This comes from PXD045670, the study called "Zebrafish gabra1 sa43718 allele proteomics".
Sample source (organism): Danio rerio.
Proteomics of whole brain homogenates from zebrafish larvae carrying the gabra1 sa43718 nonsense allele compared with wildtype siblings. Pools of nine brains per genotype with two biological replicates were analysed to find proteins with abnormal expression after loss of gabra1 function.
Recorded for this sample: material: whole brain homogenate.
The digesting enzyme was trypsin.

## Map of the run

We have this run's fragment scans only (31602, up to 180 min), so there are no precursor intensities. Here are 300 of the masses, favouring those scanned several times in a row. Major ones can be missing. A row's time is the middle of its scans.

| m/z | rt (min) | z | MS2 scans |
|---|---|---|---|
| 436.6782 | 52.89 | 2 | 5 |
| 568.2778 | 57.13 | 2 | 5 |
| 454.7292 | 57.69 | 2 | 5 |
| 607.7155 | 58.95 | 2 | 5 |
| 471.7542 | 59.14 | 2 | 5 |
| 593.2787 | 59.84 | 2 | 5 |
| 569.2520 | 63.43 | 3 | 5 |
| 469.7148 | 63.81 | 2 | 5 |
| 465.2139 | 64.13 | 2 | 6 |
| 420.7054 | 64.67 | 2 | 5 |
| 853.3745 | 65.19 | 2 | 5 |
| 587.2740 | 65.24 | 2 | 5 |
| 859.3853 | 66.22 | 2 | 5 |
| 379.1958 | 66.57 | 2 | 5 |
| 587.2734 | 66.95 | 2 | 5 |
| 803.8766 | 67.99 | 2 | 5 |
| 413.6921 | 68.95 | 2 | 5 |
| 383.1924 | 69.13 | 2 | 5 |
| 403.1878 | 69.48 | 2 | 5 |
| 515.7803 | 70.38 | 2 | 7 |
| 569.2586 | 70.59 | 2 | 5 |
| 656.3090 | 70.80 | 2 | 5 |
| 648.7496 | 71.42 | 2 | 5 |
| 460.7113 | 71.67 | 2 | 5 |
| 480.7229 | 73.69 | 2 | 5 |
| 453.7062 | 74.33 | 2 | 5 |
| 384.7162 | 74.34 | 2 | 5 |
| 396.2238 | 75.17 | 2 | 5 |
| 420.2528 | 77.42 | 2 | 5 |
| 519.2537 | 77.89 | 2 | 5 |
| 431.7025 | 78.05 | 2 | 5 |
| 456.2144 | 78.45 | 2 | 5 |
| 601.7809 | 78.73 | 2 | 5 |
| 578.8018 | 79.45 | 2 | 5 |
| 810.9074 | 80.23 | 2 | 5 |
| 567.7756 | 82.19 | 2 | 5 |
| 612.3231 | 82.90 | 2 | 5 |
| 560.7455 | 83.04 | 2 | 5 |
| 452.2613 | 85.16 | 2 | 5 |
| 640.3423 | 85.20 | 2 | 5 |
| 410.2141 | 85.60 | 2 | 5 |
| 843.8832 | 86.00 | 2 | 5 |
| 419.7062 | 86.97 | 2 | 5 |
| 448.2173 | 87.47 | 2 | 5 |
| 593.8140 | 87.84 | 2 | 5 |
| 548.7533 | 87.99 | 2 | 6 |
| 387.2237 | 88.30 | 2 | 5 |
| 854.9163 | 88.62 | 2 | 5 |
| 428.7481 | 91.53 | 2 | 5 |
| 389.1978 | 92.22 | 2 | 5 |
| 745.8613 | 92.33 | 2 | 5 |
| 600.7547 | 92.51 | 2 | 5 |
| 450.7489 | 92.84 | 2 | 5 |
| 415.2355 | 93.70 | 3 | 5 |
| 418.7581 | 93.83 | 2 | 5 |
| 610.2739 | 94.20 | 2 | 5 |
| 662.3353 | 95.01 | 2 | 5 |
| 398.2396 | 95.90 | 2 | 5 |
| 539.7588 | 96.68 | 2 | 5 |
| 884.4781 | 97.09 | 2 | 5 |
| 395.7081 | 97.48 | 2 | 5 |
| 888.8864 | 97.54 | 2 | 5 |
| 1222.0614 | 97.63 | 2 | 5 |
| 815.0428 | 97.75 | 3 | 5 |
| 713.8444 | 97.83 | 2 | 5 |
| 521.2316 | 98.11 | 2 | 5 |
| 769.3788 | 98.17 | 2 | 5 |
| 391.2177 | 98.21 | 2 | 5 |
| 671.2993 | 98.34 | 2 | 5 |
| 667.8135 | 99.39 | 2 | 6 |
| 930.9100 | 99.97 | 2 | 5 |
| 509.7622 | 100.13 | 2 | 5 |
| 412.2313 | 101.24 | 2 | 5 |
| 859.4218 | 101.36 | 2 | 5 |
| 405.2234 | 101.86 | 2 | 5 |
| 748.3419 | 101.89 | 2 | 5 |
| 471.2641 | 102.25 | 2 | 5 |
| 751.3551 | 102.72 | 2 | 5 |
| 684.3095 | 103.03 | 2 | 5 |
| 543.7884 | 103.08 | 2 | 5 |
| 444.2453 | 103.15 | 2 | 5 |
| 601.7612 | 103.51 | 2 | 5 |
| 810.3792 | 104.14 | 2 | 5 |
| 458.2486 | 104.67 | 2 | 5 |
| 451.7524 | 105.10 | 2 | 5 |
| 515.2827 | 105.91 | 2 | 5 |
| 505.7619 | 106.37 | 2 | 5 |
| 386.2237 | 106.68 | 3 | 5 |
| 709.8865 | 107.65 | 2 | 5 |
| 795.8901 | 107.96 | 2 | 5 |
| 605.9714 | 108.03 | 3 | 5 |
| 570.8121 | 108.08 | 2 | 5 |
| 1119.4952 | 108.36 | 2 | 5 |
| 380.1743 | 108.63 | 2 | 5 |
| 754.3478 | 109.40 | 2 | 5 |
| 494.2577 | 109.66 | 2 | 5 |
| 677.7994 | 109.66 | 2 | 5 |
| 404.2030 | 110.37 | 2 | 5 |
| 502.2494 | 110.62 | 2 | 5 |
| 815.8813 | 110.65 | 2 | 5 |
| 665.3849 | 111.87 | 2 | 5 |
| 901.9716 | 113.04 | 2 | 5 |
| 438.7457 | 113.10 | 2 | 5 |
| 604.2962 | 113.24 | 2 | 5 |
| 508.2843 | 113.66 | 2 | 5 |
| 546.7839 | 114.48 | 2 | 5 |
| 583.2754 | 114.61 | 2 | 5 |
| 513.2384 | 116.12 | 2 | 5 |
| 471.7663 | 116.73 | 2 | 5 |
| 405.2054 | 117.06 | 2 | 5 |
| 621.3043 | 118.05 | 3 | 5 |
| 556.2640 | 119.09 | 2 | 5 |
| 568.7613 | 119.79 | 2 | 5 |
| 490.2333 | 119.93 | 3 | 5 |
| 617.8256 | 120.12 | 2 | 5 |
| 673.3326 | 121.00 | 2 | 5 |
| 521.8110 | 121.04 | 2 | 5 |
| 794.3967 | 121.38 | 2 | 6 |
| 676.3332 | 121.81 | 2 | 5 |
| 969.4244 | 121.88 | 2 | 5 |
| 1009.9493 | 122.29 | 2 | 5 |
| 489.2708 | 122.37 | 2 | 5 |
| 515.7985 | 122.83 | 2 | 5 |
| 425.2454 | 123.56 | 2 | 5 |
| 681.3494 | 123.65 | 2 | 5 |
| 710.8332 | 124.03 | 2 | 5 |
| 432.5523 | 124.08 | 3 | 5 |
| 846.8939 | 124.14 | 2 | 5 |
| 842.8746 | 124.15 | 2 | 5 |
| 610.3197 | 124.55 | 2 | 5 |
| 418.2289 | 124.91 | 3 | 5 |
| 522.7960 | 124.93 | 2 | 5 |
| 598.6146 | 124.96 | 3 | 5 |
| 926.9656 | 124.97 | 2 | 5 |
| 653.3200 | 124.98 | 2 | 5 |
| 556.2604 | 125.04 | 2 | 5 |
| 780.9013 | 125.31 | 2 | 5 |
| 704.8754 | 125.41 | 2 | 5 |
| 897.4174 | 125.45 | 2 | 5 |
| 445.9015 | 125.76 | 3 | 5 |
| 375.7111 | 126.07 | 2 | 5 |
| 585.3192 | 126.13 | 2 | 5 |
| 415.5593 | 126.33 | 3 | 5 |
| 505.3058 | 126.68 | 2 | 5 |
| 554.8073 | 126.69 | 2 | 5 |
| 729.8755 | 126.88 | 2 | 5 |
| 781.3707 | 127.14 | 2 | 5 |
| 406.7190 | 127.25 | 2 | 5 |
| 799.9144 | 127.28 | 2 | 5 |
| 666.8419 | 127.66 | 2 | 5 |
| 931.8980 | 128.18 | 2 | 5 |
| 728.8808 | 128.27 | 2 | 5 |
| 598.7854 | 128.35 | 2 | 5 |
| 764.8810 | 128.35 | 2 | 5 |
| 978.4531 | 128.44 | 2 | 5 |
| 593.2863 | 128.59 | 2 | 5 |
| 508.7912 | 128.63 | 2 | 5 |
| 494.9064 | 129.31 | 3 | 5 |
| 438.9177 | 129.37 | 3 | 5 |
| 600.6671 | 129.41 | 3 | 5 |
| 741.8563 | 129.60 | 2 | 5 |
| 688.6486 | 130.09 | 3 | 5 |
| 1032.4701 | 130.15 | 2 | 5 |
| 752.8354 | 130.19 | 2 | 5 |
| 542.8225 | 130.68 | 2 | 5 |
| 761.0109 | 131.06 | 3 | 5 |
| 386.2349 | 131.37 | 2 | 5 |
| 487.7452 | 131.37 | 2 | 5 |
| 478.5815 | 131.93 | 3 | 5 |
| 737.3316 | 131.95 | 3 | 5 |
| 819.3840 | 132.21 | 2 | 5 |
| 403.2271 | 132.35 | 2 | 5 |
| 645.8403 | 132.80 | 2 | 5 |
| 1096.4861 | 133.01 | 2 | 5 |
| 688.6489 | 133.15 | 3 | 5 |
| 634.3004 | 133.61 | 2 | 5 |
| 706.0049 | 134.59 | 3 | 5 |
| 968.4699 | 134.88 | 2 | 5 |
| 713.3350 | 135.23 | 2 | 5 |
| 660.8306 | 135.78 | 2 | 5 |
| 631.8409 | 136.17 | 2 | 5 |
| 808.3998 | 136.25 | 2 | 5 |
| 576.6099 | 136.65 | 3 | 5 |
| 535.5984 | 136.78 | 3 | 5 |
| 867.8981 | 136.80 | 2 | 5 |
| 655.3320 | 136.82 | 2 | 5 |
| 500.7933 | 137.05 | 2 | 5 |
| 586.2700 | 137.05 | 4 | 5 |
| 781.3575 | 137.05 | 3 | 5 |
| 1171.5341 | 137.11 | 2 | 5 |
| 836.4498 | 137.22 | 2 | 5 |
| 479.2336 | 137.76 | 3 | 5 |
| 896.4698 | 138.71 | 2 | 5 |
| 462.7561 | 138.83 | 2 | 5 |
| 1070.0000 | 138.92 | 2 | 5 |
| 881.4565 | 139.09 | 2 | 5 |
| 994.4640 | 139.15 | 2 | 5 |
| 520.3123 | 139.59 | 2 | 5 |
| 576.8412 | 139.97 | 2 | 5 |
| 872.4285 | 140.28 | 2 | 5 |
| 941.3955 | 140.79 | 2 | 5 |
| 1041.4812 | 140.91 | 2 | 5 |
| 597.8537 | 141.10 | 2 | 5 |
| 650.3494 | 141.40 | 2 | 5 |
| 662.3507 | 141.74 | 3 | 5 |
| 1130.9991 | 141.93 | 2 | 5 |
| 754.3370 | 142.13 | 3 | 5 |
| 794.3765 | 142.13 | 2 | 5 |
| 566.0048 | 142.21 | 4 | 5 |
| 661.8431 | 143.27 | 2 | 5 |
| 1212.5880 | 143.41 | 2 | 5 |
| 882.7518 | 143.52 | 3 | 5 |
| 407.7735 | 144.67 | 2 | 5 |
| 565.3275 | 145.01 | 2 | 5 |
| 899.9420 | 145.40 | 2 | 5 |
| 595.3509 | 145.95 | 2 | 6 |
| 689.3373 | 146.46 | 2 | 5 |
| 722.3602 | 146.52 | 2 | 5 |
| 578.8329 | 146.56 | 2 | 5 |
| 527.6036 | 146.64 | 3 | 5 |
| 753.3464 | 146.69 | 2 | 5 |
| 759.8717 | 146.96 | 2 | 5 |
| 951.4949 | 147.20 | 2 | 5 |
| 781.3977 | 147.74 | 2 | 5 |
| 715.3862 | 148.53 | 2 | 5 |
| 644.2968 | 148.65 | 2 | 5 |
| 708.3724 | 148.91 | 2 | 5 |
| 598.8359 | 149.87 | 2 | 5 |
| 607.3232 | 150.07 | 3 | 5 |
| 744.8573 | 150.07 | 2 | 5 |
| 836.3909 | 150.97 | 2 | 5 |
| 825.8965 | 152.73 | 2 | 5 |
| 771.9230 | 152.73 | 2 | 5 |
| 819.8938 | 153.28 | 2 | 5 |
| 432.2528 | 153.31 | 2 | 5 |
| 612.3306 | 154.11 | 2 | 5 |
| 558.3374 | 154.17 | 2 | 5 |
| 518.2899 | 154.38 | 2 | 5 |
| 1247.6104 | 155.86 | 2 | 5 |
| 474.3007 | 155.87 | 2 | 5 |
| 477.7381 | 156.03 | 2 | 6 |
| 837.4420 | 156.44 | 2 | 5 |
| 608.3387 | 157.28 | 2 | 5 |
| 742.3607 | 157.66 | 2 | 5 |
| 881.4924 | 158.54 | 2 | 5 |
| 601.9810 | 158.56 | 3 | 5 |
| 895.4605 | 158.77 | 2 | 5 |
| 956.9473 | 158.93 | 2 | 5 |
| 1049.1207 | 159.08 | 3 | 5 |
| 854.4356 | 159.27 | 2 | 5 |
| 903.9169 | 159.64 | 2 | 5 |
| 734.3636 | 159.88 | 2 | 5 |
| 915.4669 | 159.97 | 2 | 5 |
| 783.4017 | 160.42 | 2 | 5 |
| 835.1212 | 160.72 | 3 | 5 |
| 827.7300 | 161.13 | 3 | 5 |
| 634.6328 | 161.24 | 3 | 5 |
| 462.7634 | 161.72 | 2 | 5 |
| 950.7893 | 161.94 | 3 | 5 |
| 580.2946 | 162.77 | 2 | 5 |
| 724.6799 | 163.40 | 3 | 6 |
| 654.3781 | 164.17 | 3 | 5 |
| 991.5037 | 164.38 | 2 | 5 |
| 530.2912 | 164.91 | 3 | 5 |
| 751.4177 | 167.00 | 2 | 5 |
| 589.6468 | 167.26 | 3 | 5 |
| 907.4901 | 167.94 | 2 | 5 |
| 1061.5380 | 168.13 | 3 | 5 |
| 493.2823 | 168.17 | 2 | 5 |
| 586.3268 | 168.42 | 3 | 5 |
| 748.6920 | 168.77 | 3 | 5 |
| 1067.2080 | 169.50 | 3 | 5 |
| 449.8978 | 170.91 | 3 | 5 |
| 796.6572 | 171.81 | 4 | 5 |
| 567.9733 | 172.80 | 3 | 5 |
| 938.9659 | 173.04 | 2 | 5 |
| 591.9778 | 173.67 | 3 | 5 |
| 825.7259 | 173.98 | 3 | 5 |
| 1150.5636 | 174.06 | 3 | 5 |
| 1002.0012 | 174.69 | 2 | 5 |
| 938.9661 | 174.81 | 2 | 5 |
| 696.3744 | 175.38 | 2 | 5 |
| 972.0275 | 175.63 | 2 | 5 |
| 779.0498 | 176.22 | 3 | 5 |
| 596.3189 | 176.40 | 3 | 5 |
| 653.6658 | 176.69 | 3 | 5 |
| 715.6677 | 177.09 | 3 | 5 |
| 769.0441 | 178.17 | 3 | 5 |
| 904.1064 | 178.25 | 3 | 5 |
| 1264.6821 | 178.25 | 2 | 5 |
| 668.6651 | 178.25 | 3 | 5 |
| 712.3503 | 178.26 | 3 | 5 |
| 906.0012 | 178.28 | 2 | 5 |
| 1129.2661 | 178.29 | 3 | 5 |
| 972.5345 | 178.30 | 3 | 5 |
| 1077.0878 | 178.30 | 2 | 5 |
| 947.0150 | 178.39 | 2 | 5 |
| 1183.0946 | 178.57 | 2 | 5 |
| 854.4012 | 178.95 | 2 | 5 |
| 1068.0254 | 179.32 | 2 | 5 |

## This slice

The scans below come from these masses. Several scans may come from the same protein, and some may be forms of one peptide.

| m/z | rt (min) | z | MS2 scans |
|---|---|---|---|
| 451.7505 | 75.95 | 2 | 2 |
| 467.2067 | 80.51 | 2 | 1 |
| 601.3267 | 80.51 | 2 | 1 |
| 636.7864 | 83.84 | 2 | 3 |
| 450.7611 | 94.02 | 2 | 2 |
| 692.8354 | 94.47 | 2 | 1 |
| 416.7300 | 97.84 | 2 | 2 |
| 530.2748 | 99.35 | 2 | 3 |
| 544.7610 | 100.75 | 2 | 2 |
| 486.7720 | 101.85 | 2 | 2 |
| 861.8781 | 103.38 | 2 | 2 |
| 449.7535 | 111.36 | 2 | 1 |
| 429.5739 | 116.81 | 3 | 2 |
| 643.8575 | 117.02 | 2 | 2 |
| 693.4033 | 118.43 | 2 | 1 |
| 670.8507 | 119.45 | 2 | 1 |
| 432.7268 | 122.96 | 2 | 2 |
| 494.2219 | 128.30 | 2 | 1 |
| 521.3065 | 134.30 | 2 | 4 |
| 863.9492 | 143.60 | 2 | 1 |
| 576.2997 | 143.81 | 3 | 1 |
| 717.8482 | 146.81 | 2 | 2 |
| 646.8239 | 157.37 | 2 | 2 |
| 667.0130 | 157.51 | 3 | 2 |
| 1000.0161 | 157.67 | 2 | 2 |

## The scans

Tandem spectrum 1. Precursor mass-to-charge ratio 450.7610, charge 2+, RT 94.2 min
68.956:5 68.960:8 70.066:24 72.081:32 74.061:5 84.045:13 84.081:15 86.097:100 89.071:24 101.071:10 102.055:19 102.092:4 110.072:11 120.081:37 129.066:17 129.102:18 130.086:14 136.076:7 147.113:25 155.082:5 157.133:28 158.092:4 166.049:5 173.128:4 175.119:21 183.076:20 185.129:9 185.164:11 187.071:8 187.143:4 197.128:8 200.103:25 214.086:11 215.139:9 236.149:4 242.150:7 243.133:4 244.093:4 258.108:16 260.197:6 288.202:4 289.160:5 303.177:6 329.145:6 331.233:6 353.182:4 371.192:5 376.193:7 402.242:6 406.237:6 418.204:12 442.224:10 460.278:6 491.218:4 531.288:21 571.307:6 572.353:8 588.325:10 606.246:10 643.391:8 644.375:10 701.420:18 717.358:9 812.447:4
Potential peptides:
* AQLQEAIK 99%
Source protein: Histidine--tRNA ligase (hars, E9QI36)
Labelled peaks:
84.045  E-H2O immonium
84.081  K-NH3 immonium
86.097  L/I immonium
101.071  Q immonium
102.055  E immonium
129.102  y1-H2O
130.086  y1-NH3
147.113  y1
183.076  b2-NH3
200.103  b2
260.197  y2
331.233  y3
353.182  internal LQE-H2O
371.192  internal LQE
406.237  y7-H2O^2
460.278  y4
571.307  y5-NH3
701.420  y6
812.447  y7-NH3
Likely co-fragmented peptide: AGEAGLVGAR/2 at m/z 450.75, with b2 129.066, y1 175.119, b3 258.108, y3 303.177, b4 329.145, y4 402.242, y6 572.353, y7 643.391

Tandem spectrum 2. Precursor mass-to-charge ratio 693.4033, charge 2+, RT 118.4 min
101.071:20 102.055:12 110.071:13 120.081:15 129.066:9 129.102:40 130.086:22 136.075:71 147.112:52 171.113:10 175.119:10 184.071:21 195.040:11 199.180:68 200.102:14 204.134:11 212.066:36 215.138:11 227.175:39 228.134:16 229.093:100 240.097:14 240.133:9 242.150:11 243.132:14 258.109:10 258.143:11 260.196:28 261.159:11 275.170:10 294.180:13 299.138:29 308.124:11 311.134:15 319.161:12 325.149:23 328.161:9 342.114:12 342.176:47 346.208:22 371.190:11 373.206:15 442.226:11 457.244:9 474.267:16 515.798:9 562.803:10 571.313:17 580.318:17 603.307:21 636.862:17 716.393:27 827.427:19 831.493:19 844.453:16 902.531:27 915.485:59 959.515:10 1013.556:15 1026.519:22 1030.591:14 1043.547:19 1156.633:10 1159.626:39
Potential peptides:
* ILEQANSKLELK 99%
Source protein: Keratin, type I cytoskeletal 18 (krt18, Q7ZTS4) (or a close relative)
Labelled peaks:
101.071  Q immonium
102.055  E immonium
129.102  y1-H2O
130.086  y1-NH3
147.112  y1
199.180  a2
227.175  b2
260.196  y2
371.190  internal LEQ
442.226  internal LEQA
515.798  y9^2
571.313  y10-H2O^2
580.318  y10^2
636.862  y11^2
831.493  y7
902.531  y8
1013.556  y9-NH3
1030.591  y9
1159.626  y10

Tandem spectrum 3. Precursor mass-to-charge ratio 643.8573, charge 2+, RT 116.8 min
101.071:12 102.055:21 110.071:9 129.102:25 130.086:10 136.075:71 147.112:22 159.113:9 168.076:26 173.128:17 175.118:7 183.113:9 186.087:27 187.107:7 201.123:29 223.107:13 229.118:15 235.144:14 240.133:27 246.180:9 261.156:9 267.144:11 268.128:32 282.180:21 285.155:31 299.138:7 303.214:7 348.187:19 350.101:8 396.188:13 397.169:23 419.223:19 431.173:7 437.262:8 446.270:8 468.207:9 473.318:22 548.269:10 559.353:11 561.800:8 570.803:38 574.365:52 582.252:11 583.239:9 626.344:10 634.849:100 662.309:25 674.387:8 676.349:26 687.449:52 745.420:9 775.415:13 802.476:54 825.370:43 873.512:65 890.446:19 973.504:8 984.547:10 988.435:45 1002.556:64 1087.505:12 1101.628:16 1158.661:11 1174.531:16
Potential peptides:
* QGVEADITGLRK 99%
Source protein: Keratin, type I cytoskeletal 18 (krt18, Q7ZTS4) (or a close relative)
Labelled peaks:
101.071  a1
102.055  E immonium
129.102  y1-H2O
130.086  y1-NH3
147.112  y1
168.076  b2-H2O
186.087  b2
229.118  internal VE
267.144  b3-H2O
268.128  b3-NH3
285.155  b3
303.214  y2
396.188  b4-H2O
397.169  b4-NH3
437.262  y8^2
468.207  b5-NH3
473.318  y4
561.800  b11-H2O^2
570.803  b11^2
574.365  y5
582.252  b6-H2O
583.239  b6-NH3
634.849  parent-H2O^2
687.449  y6
802.476  y7
873.512  y8
984.547  y9-H2O
1002.556  y9
1101.628  y10
Likely co-fragmented peptide: ISVYYNEASGGK/2 at m/z 644.32, with b2 201.123, y3 261.156, y4 348.187, y5 419.223, y6 548.269, y7 662.309, y8 825.370, y9 988.435, y10 1087.505, y11 1174.531

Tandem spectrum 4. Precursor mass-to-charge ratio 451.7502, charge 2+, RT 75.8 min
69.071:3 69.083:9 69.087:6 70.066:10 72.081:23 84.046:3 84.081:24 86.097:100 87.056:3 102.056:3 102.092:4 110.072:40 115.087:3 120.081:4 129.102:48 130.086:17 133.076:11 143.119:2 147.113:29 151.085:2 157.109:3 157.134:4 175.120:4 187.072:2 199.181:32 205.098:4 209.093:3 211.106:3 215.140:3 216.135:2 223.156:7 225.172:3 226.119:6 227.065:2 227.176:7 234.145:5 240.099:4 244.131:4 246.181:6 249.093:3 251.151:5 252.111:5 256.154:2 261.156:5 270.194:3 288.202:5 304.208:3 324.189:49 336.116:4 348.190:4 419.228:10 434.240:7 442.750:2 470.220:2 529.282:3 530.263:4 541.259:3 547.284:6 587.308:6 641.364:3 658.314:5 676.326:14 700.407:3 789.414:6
Relative to scan 2, this peptide measures about 483.31 Da lighter. Shared peaks include that scan's b2 and y1. Moved by the same mass: scan 2's y7 to 348.190 (y3 here), y8 to 419.228 (y4 here), y9 to 547.284 (y5 here), y10 to 676.326 (y6 here).
Potential peptides:
* ILEQANSK 99%
Source protein: Keratin, type I cytoskeletal 18 (krt18, Q7ZTS4) (or a close relative)
Labelled peaks:
84.046  E-H2O immonium
84.081  K-NH3 immonium
86.097  L/I immonium
87.056  N immonium
102.056  E immonium
129.102  y1-H2O
130.086  y1-NH3
147.113  y1
199.181  a2
216.135  y2-H2O
227.176  b2
234.145  y2
348.190  y3
419.228  y4
442.750  parent-H2O^2
530.263  y5-NH3
547.284  y5
658.314  y6-H2O
676.326  y6
789.414  y7

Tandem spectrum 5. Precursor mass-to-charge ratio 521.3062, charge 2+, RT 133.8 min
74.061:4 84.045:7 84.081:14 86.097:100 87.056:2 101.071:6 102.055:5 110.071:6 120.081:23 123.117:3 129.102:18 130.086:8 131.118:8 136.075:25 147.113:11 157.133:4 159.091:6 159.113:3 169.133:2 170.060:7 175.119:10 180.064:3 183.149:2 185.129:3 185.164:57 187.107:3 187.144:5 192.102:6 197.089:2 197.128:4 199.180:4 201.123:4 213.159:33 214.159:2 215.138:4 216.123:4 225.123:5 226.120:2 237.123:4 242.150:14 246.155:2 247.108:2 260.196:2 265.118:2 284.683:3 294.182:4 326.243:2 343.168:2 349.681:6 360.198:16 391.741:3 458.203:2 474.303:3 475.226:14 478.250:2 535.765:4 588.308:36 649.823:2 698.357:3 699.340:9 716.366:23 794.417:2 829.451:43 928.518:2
Potential peptides:
* LVLQIDNAR 80%
* IVLQIDNAR 20%
I/L variants: identical fragment masses.
Source protein: Keratin, type I cytoskeletal 18 (krt18, Q7ZTS4) (or a close relative)
Labelled peaks for the leading candidate:
84.045  Q-NH3 immonium
86.097  L/I immonium
87.056  N immonium
101.071  Q immonium
175.119  y1
185.164  a2
213.159  b2
242.150  internal LQ
246.155  y2
326.243  b3
343.168  y3-NH3
349.681  y6-H2O^2
360.198  y3
458.203  y4-NH3
475.226  y4
588.308  y5
698.357  y6-H2O
699.340  y6-NH3
716.366  y6
829.451  y7
928.518  y8

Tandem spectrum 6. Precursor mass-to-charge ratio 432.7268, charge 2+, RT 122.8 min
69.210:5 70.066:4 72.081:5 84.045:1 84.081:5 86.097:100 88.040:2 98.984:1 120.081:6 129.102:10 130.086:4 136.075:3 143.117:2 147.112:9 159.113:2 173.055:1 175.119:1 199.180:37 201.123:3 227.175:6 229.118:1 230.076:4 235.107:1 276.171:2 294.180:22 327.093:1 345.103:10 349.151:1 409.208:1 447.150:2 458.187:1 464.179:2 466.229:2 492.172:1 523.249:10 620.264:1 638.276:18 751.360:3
Potential peptides:
* LLDGGDFK 99%
Source protein: Keratin, type I cytoskeletal 18 (krt18, Q7ZTS4) (or a close relative)
Labelled peaks:
84.081  K-NH3 immonium
86.097  L/I immonium
88.040  D immonium
120.081  F immonium
129.102  y1-H2O
130.086  y1-NH3
147.112  y1
173.055  internal DG
199.180  a2
201.123  internal LD-CO
227.175  b2
229.118  internal LD
230.076  internal DGG
276.171  y2-H2O
294.180  y2
345.103  internal DGGD
409.208  y3
466.229  y4
523.249  y5
620.264  y6-H2O
638.276  y6
751.360  y7

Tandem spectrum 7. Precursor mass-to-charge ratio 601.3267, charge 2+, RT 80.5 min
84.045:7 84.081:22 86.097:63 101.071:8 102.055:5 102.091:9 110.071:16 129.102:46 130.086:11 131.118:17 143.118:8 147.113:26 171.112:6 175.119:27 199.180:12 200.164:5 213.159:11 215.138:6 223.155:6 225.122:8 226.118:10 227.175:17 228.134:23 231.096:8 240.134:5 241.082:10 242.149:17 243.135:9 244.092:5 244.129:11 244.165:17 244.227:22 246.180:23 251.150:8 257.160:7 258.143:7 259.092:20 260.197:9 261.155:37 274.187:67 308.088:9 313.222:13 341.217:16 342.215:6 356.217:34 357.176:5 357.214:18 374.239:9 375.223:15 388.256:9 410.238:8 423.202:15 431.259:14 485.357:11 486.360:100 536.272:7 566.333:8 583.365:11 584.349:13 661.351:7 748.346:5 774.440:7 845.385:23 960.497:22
Potential peptides:
* LQDALEEQKK 99%
Source protein: Keratin, type I cytoskeletal 18 (krt18, Q7ZTS4) (or a close relative)
Labelled peaks:
84.045  E-H2O immonium
84.081  K-NH3 immonium
86.097  L/I immonium
101.071  Q immonium
102.055  E immonium
129.102  y1-H2O
130.086  y1-NH3
147.113  y1
225.122  b2-NH3
242.149  b2
357.176  b3
536.272  y9-NH3^2
661.351  y5
774.440  y6
960.497  y8

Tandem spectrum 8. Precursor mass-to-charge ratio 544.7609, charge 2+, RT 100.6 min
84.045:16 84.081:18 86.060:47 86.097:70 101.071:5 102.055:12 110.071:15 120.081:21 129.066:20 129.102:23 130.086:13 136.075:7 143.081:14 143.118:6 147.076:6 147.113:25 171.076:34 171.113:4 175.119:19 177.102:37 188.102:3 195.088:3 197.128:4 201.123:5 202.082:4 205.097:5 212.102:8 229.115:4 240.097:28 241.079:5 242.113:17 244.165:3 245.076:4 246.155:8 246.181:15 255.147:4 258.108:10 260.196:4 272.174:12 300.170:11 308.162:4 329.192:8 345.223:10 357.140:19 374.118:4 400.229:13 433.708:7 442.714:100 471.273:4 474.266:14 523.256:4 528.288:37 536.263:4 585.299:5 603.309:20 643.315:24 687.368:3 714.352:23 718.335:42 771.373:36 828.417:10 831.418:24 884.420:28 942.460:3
Potential peptides:
* EQIDEEVAR 90%
Source protein: Histidine--tRNA ligase (hars, E9QI36)
Labelled peaks:
84.045  E-H2O immonium
86.097  L/I immonium
101.071  Q immonium
102.055  a1
175.119  y1
240.097  b2-H2O
241.079  b2-NH3
246.155  y2
258.108  b2
345.223  y3
374.118  internal DEE
474.266  y4
585.299  y5-H2O
603.309  y5
718.335  y6
831.418  y7
942.460  y8-NH3

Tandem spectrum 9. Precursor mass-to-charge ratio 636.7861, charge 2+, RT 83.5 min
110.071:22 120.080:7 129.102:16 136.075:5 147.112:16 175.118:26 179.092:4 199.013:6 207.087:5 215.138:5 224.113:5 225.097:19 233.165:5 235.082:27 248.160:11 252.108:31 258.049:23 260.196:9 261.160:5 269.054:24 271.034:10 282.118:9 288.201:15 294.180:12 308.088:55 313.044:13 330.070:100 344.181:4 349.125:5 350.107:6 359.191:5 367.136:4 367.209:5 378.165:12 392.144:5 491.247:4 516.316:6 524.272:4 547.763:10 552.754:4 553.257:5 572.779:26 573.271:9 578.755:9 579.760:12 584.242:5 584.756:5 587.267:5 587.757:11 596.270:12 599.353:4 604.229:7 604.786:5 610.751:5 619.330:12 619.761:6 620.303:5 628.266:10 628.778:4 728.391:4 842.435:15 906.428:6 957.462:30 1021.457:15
Potential peptides:
* NHDNEVM[Oxidation]ELR 99%
Source protein: Keratin, type I cytoskeletal 18 (krt18, Q7ZTS4) (or a close relative)
Labelled peaks:
110.071  H immonium
175.118  y1
224.113  a2
235.082  b2-NH3
252.108  b2
288.201  y2
349.125  b3-H2O
350.107  b3-NH3
367.136  b3
547.763  y9-CH4SO^2
579.760  y9^2
604.786  parent-CH4SO^2
628.266  parent-NH3^2
728.391  y6-CH4SO
842.435  y7-CH4SO
906.428  y7
957.462  y8-CH4SO
1021.457  y8

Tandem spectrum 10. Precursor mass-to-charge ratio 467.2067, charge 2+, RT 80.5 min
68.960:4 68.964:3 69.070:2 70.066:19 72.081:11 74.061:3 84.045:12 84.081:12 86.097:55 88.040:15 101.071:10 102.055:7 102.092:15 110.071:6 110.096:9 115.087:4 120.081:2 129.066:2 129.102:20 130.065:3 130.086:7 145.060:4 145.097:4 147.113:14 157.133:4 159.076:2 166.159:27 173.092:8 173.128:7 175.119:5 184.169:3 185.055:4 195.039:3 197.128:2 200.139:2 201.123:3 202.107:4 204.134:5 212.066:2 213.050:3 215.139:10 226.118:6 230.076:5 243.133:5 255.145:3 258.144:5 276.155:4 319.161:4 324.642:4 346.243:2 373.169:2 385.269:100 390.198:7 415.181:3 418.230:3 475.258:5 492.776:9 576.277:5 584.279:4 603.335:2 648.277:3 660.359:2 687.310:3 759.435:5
Potential peptides:
* DNQWNEK 90%
Source protein: Clathrin coat assembly protein AP180 isoform X1 (snap91a, A0A8N7T6A8)
Labelled peaks:
84.045  E-H2O immonium
84.081  K-NH3 immonium
88.040  a1
101.071  Q immonium
102.055  E immonium
129.102  y1-H2O
130.086  y1-NH3
147.113  y1
212.066  b2-H2O
213.050  b2-NH3
230.076  b2
258.144  y2-H2O
276.155  y2
373.169  y3-NH3
390.198  y3
576.277  y4
687.310  y5-NH3

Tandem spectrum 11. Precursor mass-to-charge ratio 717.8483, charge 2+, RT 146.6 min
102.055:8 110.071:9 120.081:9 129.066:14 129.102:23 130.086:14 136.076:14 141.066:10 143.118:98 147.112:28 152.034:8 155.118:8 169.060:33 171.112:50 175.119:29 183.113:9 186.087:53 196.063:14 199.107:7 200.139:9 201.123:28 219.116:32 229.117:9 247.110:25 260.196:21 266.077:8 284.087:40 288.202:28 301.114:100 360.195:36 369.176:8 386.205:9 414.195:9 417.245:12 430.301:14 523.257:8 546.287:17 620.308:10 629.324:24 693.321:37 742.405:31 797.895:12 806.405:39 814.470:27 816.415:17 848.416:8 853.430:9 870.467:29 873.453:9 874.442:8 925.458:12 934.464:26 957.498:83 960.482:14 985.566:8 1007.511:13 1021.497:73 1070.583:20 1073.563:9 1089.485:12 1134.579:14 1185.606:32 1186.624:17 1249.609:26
Potential peptides:
* GQDLSQIM[Oxidation]EEIR 99%
Source protein: Keratin, type I cytoskeletal 18 (krt18, Q7ZTS4) (or a close relative)
Labelled peaks:
102.055  E immonium
169.060  b2-NH3
175.119  y1
186.087  b2
284.087  b3-NH3
288.202  y2
301.114  b3
386.205  a4
414.195  b4
417.245  y3
546.287  y4
629.324  y5-CH4SO
693.321  y5
742.405  y6-CH4SO
806.405  y6
870.467  y7-CH4SO
934.464  y7
957.498  y8-CH4SO
1021.497  y8
1070.583  y9-CH4SO
1134.579  y9
1185.606  y10-CH4SO
1249.609  y10

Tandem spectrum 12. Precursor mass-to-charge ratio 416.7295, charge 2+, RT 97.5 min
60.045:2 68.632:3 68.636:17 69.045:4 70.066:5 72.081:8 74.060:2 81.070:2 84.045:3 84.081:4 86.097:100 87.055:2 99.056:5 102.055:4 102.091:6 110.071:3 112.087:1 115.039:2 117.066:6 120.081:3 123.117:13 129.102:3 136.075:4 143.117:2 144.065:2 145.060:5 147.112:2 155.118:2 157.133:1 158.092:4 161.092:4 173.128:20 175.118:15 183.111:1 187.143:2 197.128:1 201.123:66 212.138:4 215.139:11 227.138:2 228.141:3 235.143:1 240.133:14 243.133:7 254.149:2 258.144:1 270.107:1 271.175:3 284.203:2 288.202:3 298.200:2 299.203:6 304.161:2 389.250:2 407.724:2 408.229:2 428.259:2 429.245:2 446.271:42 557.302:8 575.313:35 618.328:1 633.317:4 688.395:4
Potential peptides:
* GSLEGTLR 99%
Source protein: Keratin, type I cytoskeletal 18 (krt18, Q7ZTS4) (or a close relative)
Labelled peaks:
60.045  S immonium
74.060  T immonium
84.045  E-H2O immonium
86.097  L/I immonium
102.055  E immonium
112.087  R-NH3 immonium
117.066  a2
145.060  b2
158.092  y1-NH3
173.128  internal SL-CO
175.118  y1
183.111  internal SL-H2O
187.143  internal TL-CO
197.128  internal TL-H2O
201.123  internal SL
215.139  internal TL
240.133  b3-H2O
243.133  internal LE
258.144  b3
271.175  y2-NH3
288.202  y2
389.250  y3
407.724  parent-H2O^2
408.229  parent-H2O^2 iso1
428.259  y4-H2O
429.245  y4-NH3
446.271  y4
557.302  y5-H2O
575.313  y5
688.395  y6

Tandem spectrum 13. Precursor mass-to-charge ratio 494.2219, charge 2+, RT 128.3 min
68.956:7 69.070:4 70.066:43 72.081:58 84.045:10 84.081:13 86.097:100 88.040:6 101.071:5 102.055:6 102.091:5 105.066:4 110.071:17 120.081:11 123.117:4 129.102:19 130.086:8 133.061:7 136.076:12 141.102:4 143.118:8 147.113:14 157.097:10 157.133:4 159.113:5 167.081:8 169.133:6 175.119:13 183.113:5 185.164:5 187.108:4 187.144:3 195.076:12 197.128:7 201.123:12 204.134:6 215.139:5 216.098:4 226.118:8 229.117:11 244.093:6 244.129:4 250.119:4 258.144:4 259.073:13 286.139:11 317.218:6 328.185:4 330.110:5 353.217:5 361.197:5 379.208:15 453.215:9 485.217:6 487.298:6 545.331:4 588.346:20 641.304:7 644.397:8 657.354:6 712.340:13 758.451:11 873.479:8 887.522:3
Potential peptides:
* QM[Oxidation]AFDFGR 90%
Source protein: Clathrin coat assembly protein AP180 isoform X1 (snap91a, A0A8N7T6A8)
Labelled peaks:
84.045  Q-NH3 immonium
88.040  D immonium
101.071  a1
120.081  F immonium
175.119  y1
259.073  b2-NH3
330.110  b3-NH3
361.197  y3-H2O
379.208  y3
485.217  parent-H2O^2
641.304  y5
712.340  y6
Likely co-fragmented peptide: VGSVVEVIGK/2 at m/z 493.80, with y1 147.113, b2 157.097, y2 204.134, b3 244.129, y3 317.218, y5 545.331, y6 644.397, y9 887.522

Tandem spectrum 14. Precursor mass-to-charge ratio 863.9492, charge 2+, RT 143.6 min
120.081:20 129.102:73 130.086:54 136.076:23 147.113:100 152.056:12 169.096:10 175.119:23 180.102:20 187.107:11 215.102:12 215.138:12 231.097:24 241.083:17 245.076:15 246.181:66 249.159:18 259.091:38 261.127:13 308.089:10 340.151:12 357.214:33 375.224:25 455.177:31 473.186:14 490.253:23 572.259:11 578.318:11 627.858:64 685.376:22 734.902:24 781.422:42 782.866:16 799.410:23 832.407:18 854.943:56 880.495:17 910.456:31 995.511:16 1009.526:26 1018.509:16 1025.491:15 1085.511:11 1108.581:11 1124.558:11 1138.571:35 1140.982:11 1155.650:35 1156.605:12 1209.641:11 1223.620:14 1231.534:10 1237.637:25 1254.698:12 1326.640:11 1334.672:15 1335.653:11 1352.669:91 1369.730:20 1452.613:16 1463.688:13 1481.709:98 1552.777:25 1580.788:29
Potential peptides:
* EEVDVPRAELVDEVK 99%
Source protein: Histidine--tRNA ligase (hars, E9QI36)
Labelled peaks:
129.102  y1-H2O
130.086  y1-NH3
147.113  y1
187.107  internal VD-CO
215.102  internal VD
231.097  a2
241.083  b2-H2O
245.076  internal DE
246.181  y2
259.091  b2
340.151  b3-H2O
357.214  y3-H2O
375.224  y3
455.177  b4-H2O
473.186  b4
490.253  y4
572.259  b5
578.318  y10^2
627.858  y11^2
685.376  y12^2
734.902  y13^2
799.410  y14^2
854.943  parent-H2O^2
1025.491  b9
1138.571  b10
1155.650  y10
1209.641  a11
1237.637  b11
1254.698  y11
1334.672  b12-H2O
1335.653  b12-NH3
1352.669  b12
1369.730  y12
1463.688  b13-H2O
1481.709  b13
1552.777  a14
1580.788  b14

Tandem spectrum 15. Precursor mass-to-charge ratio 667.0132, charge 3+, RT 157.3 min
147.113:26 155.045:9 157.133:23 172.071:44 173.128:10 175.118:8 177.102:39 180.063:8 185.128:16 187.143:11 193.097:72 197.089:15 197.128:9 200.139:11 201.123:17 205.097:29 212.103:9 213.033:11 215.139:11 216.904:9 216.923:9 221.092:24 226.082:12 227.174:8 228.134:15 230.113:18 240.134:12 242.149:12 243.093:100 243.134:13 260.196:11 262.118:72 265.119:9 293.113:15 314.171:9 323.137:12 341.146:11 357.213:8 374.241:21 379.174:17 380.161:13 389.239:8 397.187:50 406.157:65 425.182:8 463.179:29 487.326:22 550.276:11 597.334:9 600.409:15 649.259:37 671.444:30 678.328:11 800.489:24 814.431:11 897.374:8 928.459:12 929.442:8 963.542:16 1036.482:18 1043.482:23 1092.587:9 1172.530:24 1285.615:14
Potential peptides:
* GNIQHQTQEYEALLNIK 99%
Source protein: Keratin, type I cytoskeletal 18 (krt18, Q7ZTS4) (or a close relative)
Labelled peaks:
147.113  y1
155.045  b2-NH3
172.071  b2
260.196  y2
314.171  internal EAL
357.213  y3-NH3
374.241  y3
487.326  y4
550.276  b5
600.409  y5
671.444  y6
678.328  b6
800.489  y7
963.542  y8
1036.482  b9
1092.587  y9

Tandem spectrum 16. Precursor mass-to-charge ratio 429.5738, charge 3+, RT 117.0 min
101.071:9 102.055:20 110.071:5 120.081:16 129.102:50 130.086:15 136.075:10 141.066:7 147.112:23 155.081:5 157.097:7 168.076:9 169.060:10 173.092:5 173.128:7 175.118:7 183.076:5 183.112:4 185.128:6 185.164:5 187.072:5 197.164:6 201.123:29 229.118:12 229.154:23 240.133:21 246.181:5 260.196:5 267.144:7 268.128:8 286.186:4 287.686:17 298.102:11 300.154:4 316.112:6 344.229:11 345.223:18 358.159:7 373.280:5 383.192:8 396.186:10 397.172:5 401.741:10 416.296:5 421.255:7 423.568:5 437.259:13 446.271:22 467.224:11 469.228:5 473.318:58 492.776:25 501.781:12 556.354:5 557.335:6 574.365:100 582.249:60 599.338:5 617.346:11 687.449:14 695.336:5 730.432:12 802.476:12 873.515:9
The same neutral mass as scan 3, at another charge and at about the same time. Recurring here: scan 3's y1, y4, y5, y6, y7, y8 and y8^2.
Potential peptides:
* QGVEADITGLRK 99%
Source protein: Keratin, type I cytoskeletal 18 (krt18, Q7ZTS4) (or a close relative)
Labelled peaks:
101.071  a1
102.055  E immonium
129.102  y1-H2O
130.086  y1-NH3
147.112  y1
157.097  internal GV
168.076  b2-H2O
169.060  b2-NH3
187.072  internal AD
201.123  internal VE-CO
229.118  internal VE
267.144  b3-H2O
268.128  b3-NH3
286.186  y2-NH3
287.686  y5^2
298.102  internal EAD-H2O
300.154  internal VEA
316.112  internal EAD
344.229  y6^2
396.186  b4-H2O
397.172  b4-NH3
401.741  y7^2
416.296  y3
423.568  parent-H2O^3
437.259  y8^2
467.224  b5-H2O
473.318  y4
492.776  y9-H2O^2
501.781  y9^2
556.354  y5-H2O
557.335  y5-NH3
574.365  y5
582.249  b6-H2O
687.449  y6
695.336  b7-H2O
802.476  y7
873.515  y8

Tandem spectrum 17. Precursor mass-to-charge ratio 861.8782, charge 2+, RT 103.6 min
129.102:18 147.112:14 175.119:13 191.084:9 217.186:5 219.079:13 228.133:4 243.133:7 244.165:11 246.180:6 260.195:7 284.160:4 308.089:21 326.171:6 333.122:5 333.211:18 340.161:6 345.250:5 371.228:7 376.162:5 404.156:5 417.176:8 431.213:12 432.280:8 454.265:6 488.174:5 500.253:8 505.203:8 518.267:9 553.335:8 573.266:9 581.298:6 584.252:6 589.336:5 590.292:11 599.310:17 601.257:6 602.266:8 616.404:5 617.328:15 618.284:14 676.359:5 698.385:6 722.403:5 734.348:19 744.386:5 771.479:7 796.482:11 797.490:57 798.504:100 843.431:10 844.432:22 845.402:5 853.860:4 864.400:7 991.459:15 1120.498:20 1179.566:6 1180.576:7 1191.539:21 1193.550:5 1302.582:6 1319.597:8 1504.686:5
Potential peptides:
* M[Oxidation]AGGAQAEQEGGTGTWR 99%
Source protein: Dynamin-1-like protein (dnm1l, Q7SXN5)
Labelled peaks:
175.119  y1
191.084  a2
219.079  b2
333.122  b4
340.161  b5-CH4SO
376.162  a5
404.156  b5
734.348  y7
991.459  y9
1120.498  y10
1191.539  y11
1302.582  y12-NH3
1319.597  y12
1504.686  y15

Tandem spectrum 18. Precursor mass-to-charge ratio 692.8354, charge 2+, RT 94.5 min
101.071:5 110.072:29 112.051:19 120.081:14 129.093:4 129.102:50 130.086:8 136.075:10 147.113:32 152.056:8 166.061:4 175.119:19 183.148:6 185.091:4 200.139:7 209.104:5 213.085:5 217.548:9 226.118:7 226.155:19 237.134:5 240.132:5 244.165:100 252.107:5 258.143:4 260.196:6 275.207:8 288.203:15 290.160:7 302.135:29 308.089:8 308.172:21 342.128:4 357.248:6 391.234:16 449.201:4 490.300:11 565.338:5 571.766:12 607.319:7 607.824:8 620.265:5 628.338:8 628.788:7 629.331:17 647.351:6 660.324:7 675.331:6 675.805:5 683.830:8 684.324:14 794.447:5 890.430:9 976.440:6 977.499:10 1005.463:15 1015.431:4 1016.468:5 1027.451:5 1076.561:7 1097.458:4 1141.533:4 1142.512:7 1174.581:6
Potential peptides:
* KNHDNEVMELR 99%
Source protein: Keratin, type I cytoskeletal 18 (krt18, Q7ZTS4) (or a close relative)
Labelled peaks:
110.072  H immonium
175.119  y1
226.118  b2-NH3
288.203  y2
571.766  y9^2
620.265  y10-NH3^2
628.788  y10^2
647.351  y5
683.830  parent-H2O^2
684.324  parent-NH3^2
890.430  y7
1005.463  y8
1097.458  b9
1142.512  y9

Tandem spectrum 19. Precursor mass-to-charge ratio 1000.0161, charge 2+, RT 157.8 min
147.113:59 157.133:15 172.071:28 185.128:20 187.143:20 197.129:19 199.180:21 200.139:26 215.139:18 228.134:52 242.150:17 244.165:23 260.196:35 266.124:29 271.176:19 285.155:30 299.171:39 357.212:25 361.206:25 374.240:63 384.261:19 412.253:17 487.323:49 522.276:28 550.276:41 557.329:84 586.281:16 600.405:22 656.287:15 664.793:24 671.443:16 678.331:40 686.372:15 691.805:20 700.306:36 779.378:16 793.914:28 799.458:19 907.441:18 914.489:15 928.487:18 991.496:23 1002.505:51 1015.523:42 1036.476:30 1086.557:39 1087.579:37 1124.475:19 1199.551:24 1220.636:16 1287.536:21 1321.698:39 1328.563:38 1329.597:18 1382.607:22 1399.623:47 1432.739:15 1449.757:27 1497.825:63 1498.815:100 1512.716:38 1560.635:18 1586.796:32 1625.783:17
Same neutral mass as scan 15, at another charge and at about the same time. Shared peaks include that scan's b6, b9, y1, y2, y3, y4, y5 and y6.
Potential peptides:
* GNIQHQTQEYEALLNIK 99%
Source protein: Keratin, type I cytoskeletal 18 (krt18, Q7ZTS4) (or a close relative)
Labelled peaks:
147.113  y1
157.133  internal AL-CO
172.071  b2
185.128  internal AL
200.139  internal NI-CO
228.134  internal NI
242.150  internal IQ
260.196  y2
266.124  internal QH
285.155  b3
357.212  y3-NH3
374.240  y3
412.253  internal ALLN
487.323  y4
522.276  a5
550.276  b5
600.405  y5
656.287  b11-NH3^2
664.793  b11^2
671.443  y6
678.331  b6
691.805  b12-NH3^2
700.306  b12^2
779.378  b7
793.914  y13^2
907.441  b8
914.489  y15^2
991.496  parent-NH3^2
1036.476  b9
1199.551  b10
1220.636  y10
1321.698  y11
1328.563  b11
1382.607  b12-NH3
1399.623  b12
1432.739  y12-NH3
1449.757  y12
1512.716  b13
1586.796  y13
1625.783  b14

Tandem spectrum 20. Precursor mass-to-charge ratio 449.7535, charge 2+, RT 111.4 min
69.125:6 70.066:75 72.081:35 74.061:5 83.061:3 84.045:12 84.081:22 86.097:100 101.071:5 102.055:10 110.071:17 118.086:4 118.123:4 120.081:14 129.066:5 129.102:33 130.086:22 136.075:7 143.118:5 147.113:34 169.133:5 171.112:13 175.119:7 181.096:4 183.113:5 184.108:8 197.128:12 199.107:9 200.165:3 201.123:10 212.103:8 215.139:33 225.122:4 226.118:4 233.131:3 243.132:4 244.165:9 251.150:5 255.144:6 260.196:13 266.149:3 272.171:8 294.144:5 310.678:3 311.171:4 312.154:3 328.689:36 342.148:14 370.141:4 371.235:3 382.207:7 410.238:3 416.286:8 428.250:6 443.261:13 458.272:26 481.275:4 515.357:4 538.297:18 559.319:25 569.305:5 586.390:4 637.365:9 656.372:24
Potential peptides:
* ELPTSVPR 99%
Source protein: Dynamin-1-like protein (dnm1l, Q7SXN5)
Labelled peaks:
70.066  P immonium
72.081  V immonium
74.061  T immonium
84.045  E-H2O immonium
86.097  L/I immonium
102.055  a1
169.133  internal VP-CO
171.112  internal PT-CO
175.119  y1
181.096  internal PT-H2O
197.128  internal VP
199.107  internal PT
215.139  a2
225.122  b2-H2O
243.132  b2
255.144  y2-NH3
272.171  y2
328.689  y6^2
371.235  y3
458.272  y4
559.319  y5
656.372  y6

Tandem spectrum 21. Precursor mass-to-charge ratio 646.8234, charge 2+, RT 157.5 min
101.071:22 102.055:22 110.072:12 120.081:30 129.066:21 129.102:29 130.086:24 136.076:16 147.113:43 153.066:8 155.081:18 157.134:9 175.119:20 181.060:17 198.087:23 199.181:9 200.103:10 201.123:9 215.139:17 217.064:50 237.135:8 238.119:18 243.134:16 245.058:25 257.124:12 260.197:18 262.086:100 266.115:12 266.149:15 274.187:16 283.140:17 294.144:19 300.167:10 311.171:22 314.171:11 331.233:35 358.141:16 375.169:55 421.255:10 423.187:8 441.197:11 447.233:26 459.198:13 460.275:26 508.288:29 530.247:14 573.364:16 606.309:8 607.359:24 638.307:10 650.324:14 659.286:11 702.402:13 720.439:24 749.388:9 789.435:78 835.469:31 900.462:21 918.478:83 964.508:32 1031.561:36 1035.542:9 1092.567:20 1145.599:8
Potential peptides:
* M[Oxidation]NLESEIEALK 99%
Source protein: Keratin, type I cytoskeletal 18 (krt18, Q7ZTS4) (or a close relative)
Labelled peaks:
102.055  E immonium
129.102  y1-H2O
130.086  y1-NH3
147.113  y1
198.087  b2-CH4SO
215.139  internal LE-CO
243.134  internal LE
245.058  b2-NH3
260.197  y2
262.086  b2
311.171  b3-CH4SO
314.171  internal IEA
331.233  y3
358.141  b3-NH3
375.169  b3
460.275  y4
573.364  y5
638.307  parent-NH3^2
702.402  y6
789.435  y7
900.462  y8-H2O
918.478  y8
1031.561  y9
1145.599  y10

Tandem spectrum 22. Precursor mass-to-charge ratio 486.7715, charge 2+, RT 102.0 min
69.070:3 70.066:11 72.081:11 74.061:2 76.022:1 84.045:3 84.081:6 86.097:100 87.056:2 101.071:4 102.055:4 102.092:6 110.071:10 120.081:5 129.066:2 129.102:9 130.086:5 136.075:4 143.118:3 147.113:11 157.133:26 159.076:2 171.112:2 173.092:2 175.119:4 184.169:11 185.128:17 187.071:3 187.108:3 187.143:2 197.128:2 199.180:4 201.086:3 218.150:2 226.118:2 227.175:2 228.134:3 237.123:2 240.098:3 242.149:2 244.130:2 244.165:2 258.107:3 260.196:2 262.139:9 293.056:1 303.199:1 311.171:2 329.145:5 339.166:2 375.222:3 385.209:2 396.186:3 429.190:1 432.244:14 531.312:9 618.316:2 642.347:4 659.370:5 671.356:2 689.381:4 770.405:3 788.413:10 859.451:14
Potential peptides:
* IAEQVGIDK 99%
Source protein: Clathrin coat assembly protein AP180 isoform X1 (snap91a, A0A8N7T6A8)
Labelled peaks:
72.081  V immonium
84.045  E-H2O immonium
84.081  K-NH3 immonium
86.097  L/I immonium
101.071  Q immonium
102.055  E immonium
129.102  y1-H2O
130.086  y1-NH3
143.118  internal GI-CO
147.113  y1
157.133  a2
171.112  internal GI
173.092  internal AE-CO
185.128  b2
201.086  internal AE
228.134  internal QV
240.098  internal EQ-H2O
244.130  y2-H2O
258.107  internal EQ
262.139  y2
329.145  internal AEQ
375.222  y3
385.209  internal VGID
432.244  y4
531.312  y5
642.347  y6-NH3
659.370  y6
770.405  y7-H2O
788.413  y7
859.451  y8

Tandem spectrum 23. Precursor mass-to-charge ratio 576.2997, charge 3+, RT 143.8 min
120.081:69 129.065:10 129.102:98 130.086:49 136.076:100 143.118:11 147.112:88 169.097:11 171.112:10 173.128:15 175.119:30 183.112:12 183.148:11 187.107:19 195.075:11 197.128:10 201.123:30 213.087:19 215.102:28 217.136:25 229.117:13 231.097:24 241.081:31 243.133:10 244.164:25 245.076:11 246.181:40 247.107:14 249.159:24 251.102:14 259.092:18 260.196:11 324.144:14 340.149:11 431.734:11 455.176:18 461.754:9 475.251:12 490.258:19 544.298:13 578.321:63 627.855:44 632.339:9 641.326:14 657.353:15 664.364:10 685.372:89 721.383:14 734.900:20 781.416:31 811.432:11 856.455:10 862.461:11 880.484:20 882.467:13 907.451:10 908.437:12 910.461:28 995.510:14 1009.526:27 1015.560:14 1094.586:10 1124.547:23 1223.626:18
The same neutral mass as scan 14, at another charge and at about the same time. Shared peaks include that scan's b2, y1, y2, y10^2, y11^2, y12^2 and y13^2.
Potential peptides:
* EEVDVPRAELVDEVK 99%
Source protein: Histidine--tRNA ligase (hars, E9QI36)
Labelled peaks:
129.102  y1-H2O
130.086  y1-NH3
147.112  y1
231.097  a2
241.081  b2-H2O
246.181  y2
259.092  b2
340.149  b3-H2O
455.176  b4-H2O
578.321  y10^2
627.855  y11^2
685.372  y12^2
734.900  y13^2

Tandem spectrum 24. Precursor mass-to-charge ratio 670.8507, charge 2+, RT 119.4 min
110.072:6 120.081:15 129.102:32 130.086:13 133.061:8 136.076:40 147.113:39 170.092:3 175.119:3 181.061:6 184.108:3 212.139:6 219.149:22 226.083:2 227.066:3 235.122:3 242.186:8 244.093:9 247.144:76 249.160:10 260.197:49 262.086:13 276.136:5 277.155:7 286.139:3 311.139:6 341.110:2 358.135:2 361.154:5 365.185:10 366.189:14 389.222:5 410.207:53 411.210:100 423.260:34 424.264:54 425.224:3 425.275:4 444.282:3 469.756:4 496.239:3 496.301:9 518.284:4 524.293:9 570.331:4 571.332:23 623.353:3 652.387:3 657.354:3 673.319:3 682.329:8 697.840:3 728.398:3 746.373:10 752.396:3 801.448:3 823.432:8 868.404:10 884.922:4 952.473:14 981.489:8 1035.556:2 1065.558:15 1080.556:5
Potential peptides:
* M[Oxidation]KLEAEIATYR 90%
Source protein: Keratin, type I cytoskeletal 18 (krt18, Q7ZTS4) (or a close relative)
Labelled peaks:
136.076  Y immonium
175.119  y1
212.139  b2-CH4SO
276.136  b2
389.222  b3
623.353  y5
752.396  y6
823.432  y7
952.473  y8
1065.558  y9
Likely co-fragmented peptide: NM[Oxidation]VIGESVYGEK/2 at m/z 671.32, with y1 147.113, b2 262.086, b3 361.154, y4 496.239, y8 868.404, y9 981.489, y10 1080.556

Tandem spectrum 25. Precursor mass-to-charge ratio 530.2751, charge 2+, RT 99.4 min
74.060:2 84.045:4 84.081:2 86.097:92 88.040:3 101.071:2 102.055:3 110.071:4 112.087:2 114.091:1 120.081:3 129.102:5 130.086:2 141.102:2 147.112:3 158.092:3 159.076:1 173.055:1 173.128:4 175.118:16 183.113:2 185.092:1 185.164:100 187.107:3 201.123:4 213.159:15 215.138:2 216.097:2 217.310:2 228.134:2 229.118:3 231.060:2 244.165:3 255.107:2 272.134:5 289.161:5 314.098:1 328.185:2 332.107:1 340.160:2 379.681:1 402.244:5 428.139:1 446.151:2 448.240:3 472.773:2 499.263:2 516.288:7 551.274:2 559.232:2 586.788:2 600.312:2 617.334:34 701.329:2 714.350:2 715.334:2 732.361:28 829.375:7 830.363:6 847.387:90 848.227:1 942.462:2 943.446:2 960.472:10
Potential peptides:
* VIDDTNLNR 99%
Source protein: Keratin, type I cytoskeletal 18 (krt18, Q7ZTS4) (or a close relative)
Labelled peaks:
74.060  T immonium
86.097  L/I immonium
88.040  D immonium
112.087  R-NH3 immonium
158.092  y1-NH3
175.118  y1
185.164  a2
201.123  internal ID-CO
213.159  b2
216.097  internal TN
228.134  internal NL
229.118  internal ID
231.060  internal DD
272.134  y2-NH3
289.161  y2
314.098  internal DDT-H2O
328.185  b3
332.107  internal DDT
402.244  y3
446.151  internal DDTN
499.263  y4-NH3
516.288  y4
600.312  y5-NH3
617.334  y5
714.350  y6-H2O
715.334  y6-NH3
732.361  y6
829.375  y7-H2O
830.363  y7-NH3
847.387  y7
942.462  y8-H2O
943.446  y8-NH3
960.472  y8

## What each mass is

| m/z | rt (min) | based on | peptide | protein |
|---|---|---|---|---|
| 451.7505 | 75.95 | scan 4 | ILEQANSK | krt18 (or a close relative) |
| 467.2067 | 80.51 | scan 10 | DNQWNEK | snap91a |
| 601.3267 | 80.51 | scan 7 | LQDALEEQKK | krt18 (or a close relative) |
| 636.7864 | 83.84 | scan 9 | NHDNEVM[Oxidation]ELR | krt18 (or a close relative) |
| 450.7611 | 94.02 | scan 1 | AQLQEAIK | hars |
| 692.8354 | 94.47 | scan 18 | KNHDNEVMELR | krt18 (or a close relative) |
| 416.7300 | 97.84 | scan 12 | GSLEGTLR | krt18 (or a close relative) |
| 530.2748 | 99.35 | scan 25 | VIDDTNLNR | krt18 (or a close relative) |
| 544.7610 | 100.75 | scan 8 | EQIDEEVAR | hars |
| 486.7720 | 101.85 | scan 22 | IAEQVGIDK | snap91a |
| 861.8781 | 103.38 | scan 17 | M[Oxidation]AGGAQAEQEGGTGTWR | dnm1l |
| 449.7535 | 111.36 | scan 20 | ELPTSVPR | dnm1l |
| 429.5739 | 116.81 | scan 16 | QGVEADITGLRK | krt18 (or a close relative) |
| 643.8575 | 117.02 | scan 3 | QGVEADITGLRK | krt18 (or a close relative) |
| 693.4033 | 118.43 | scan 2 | ILEQANSKLELK | krt18 (or a close relative) |
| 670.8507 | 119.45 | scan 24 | M[Oxidation]KLEAEIATYR | krt18 (or a close relative) |
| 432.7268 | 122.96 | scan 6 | LLDGGDFK | krt18 (or a close relative) |
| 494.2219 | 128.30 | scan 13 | QM[Oxidation]AFDFGR | snap91a |
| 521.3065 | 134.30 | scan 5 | LVLQIDNAR (I or L uncertain) | krt18 (or a close relative) |
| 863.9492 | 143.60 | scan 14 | EEVDVPRAELVDEVK | hars |
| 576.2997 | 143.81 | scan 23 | EEVDVPRAELVDEVK | hars |
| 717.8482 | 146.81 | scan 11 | GQDLSQIM[Oxidation]EEIR | krt18 (or a close relative) |
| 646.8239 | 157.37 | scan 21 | M[Oxidation]NLESEIEALK | krt18 (or a close relative) |
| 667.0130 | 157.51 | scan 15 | GNIQHQTQEYEALLNIK | krt18 (or a close relative) |
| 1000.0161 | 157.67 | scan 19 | GNIQHQTQEYEALLNIK | krt18 (or a close relative) |

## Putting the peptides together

- Scans 1, 8, 14 and 23: 3 peptides of Histidine--tRNA ligase (hars, E9QI36). These scans cover residues 5-12, 29-37 and 495-509 of its 513 residues.
- Scans 2, 3, 4, 5, 6, 7, 9, 11, 12, 15, 16, 18, 19, 21, 24 and 25: 14 peptides of Keratin, type I cytoskeletal 18 (krt18, Q7ZTS4). These scans cover residues 104-115, 154-162, 180-211, 219-229, 246-257, 322-329, 358-385 and 387-404 of its 431 residues.
- Scans 10, 13 and 22: 3 peptides of Clathrin coat assembly protein AP180 isoform X1 (snap91a, A0A8N7T6A8). These scans cover residues 140-147, 253-261 and 799-805 of its 923 residues.
- Scans 17 and 20: 2 peptides of Dynamin-1-like protein (dnm1l, Q7SXN5). These scans cover residues 521-528 and 531-547 of its 691 residues.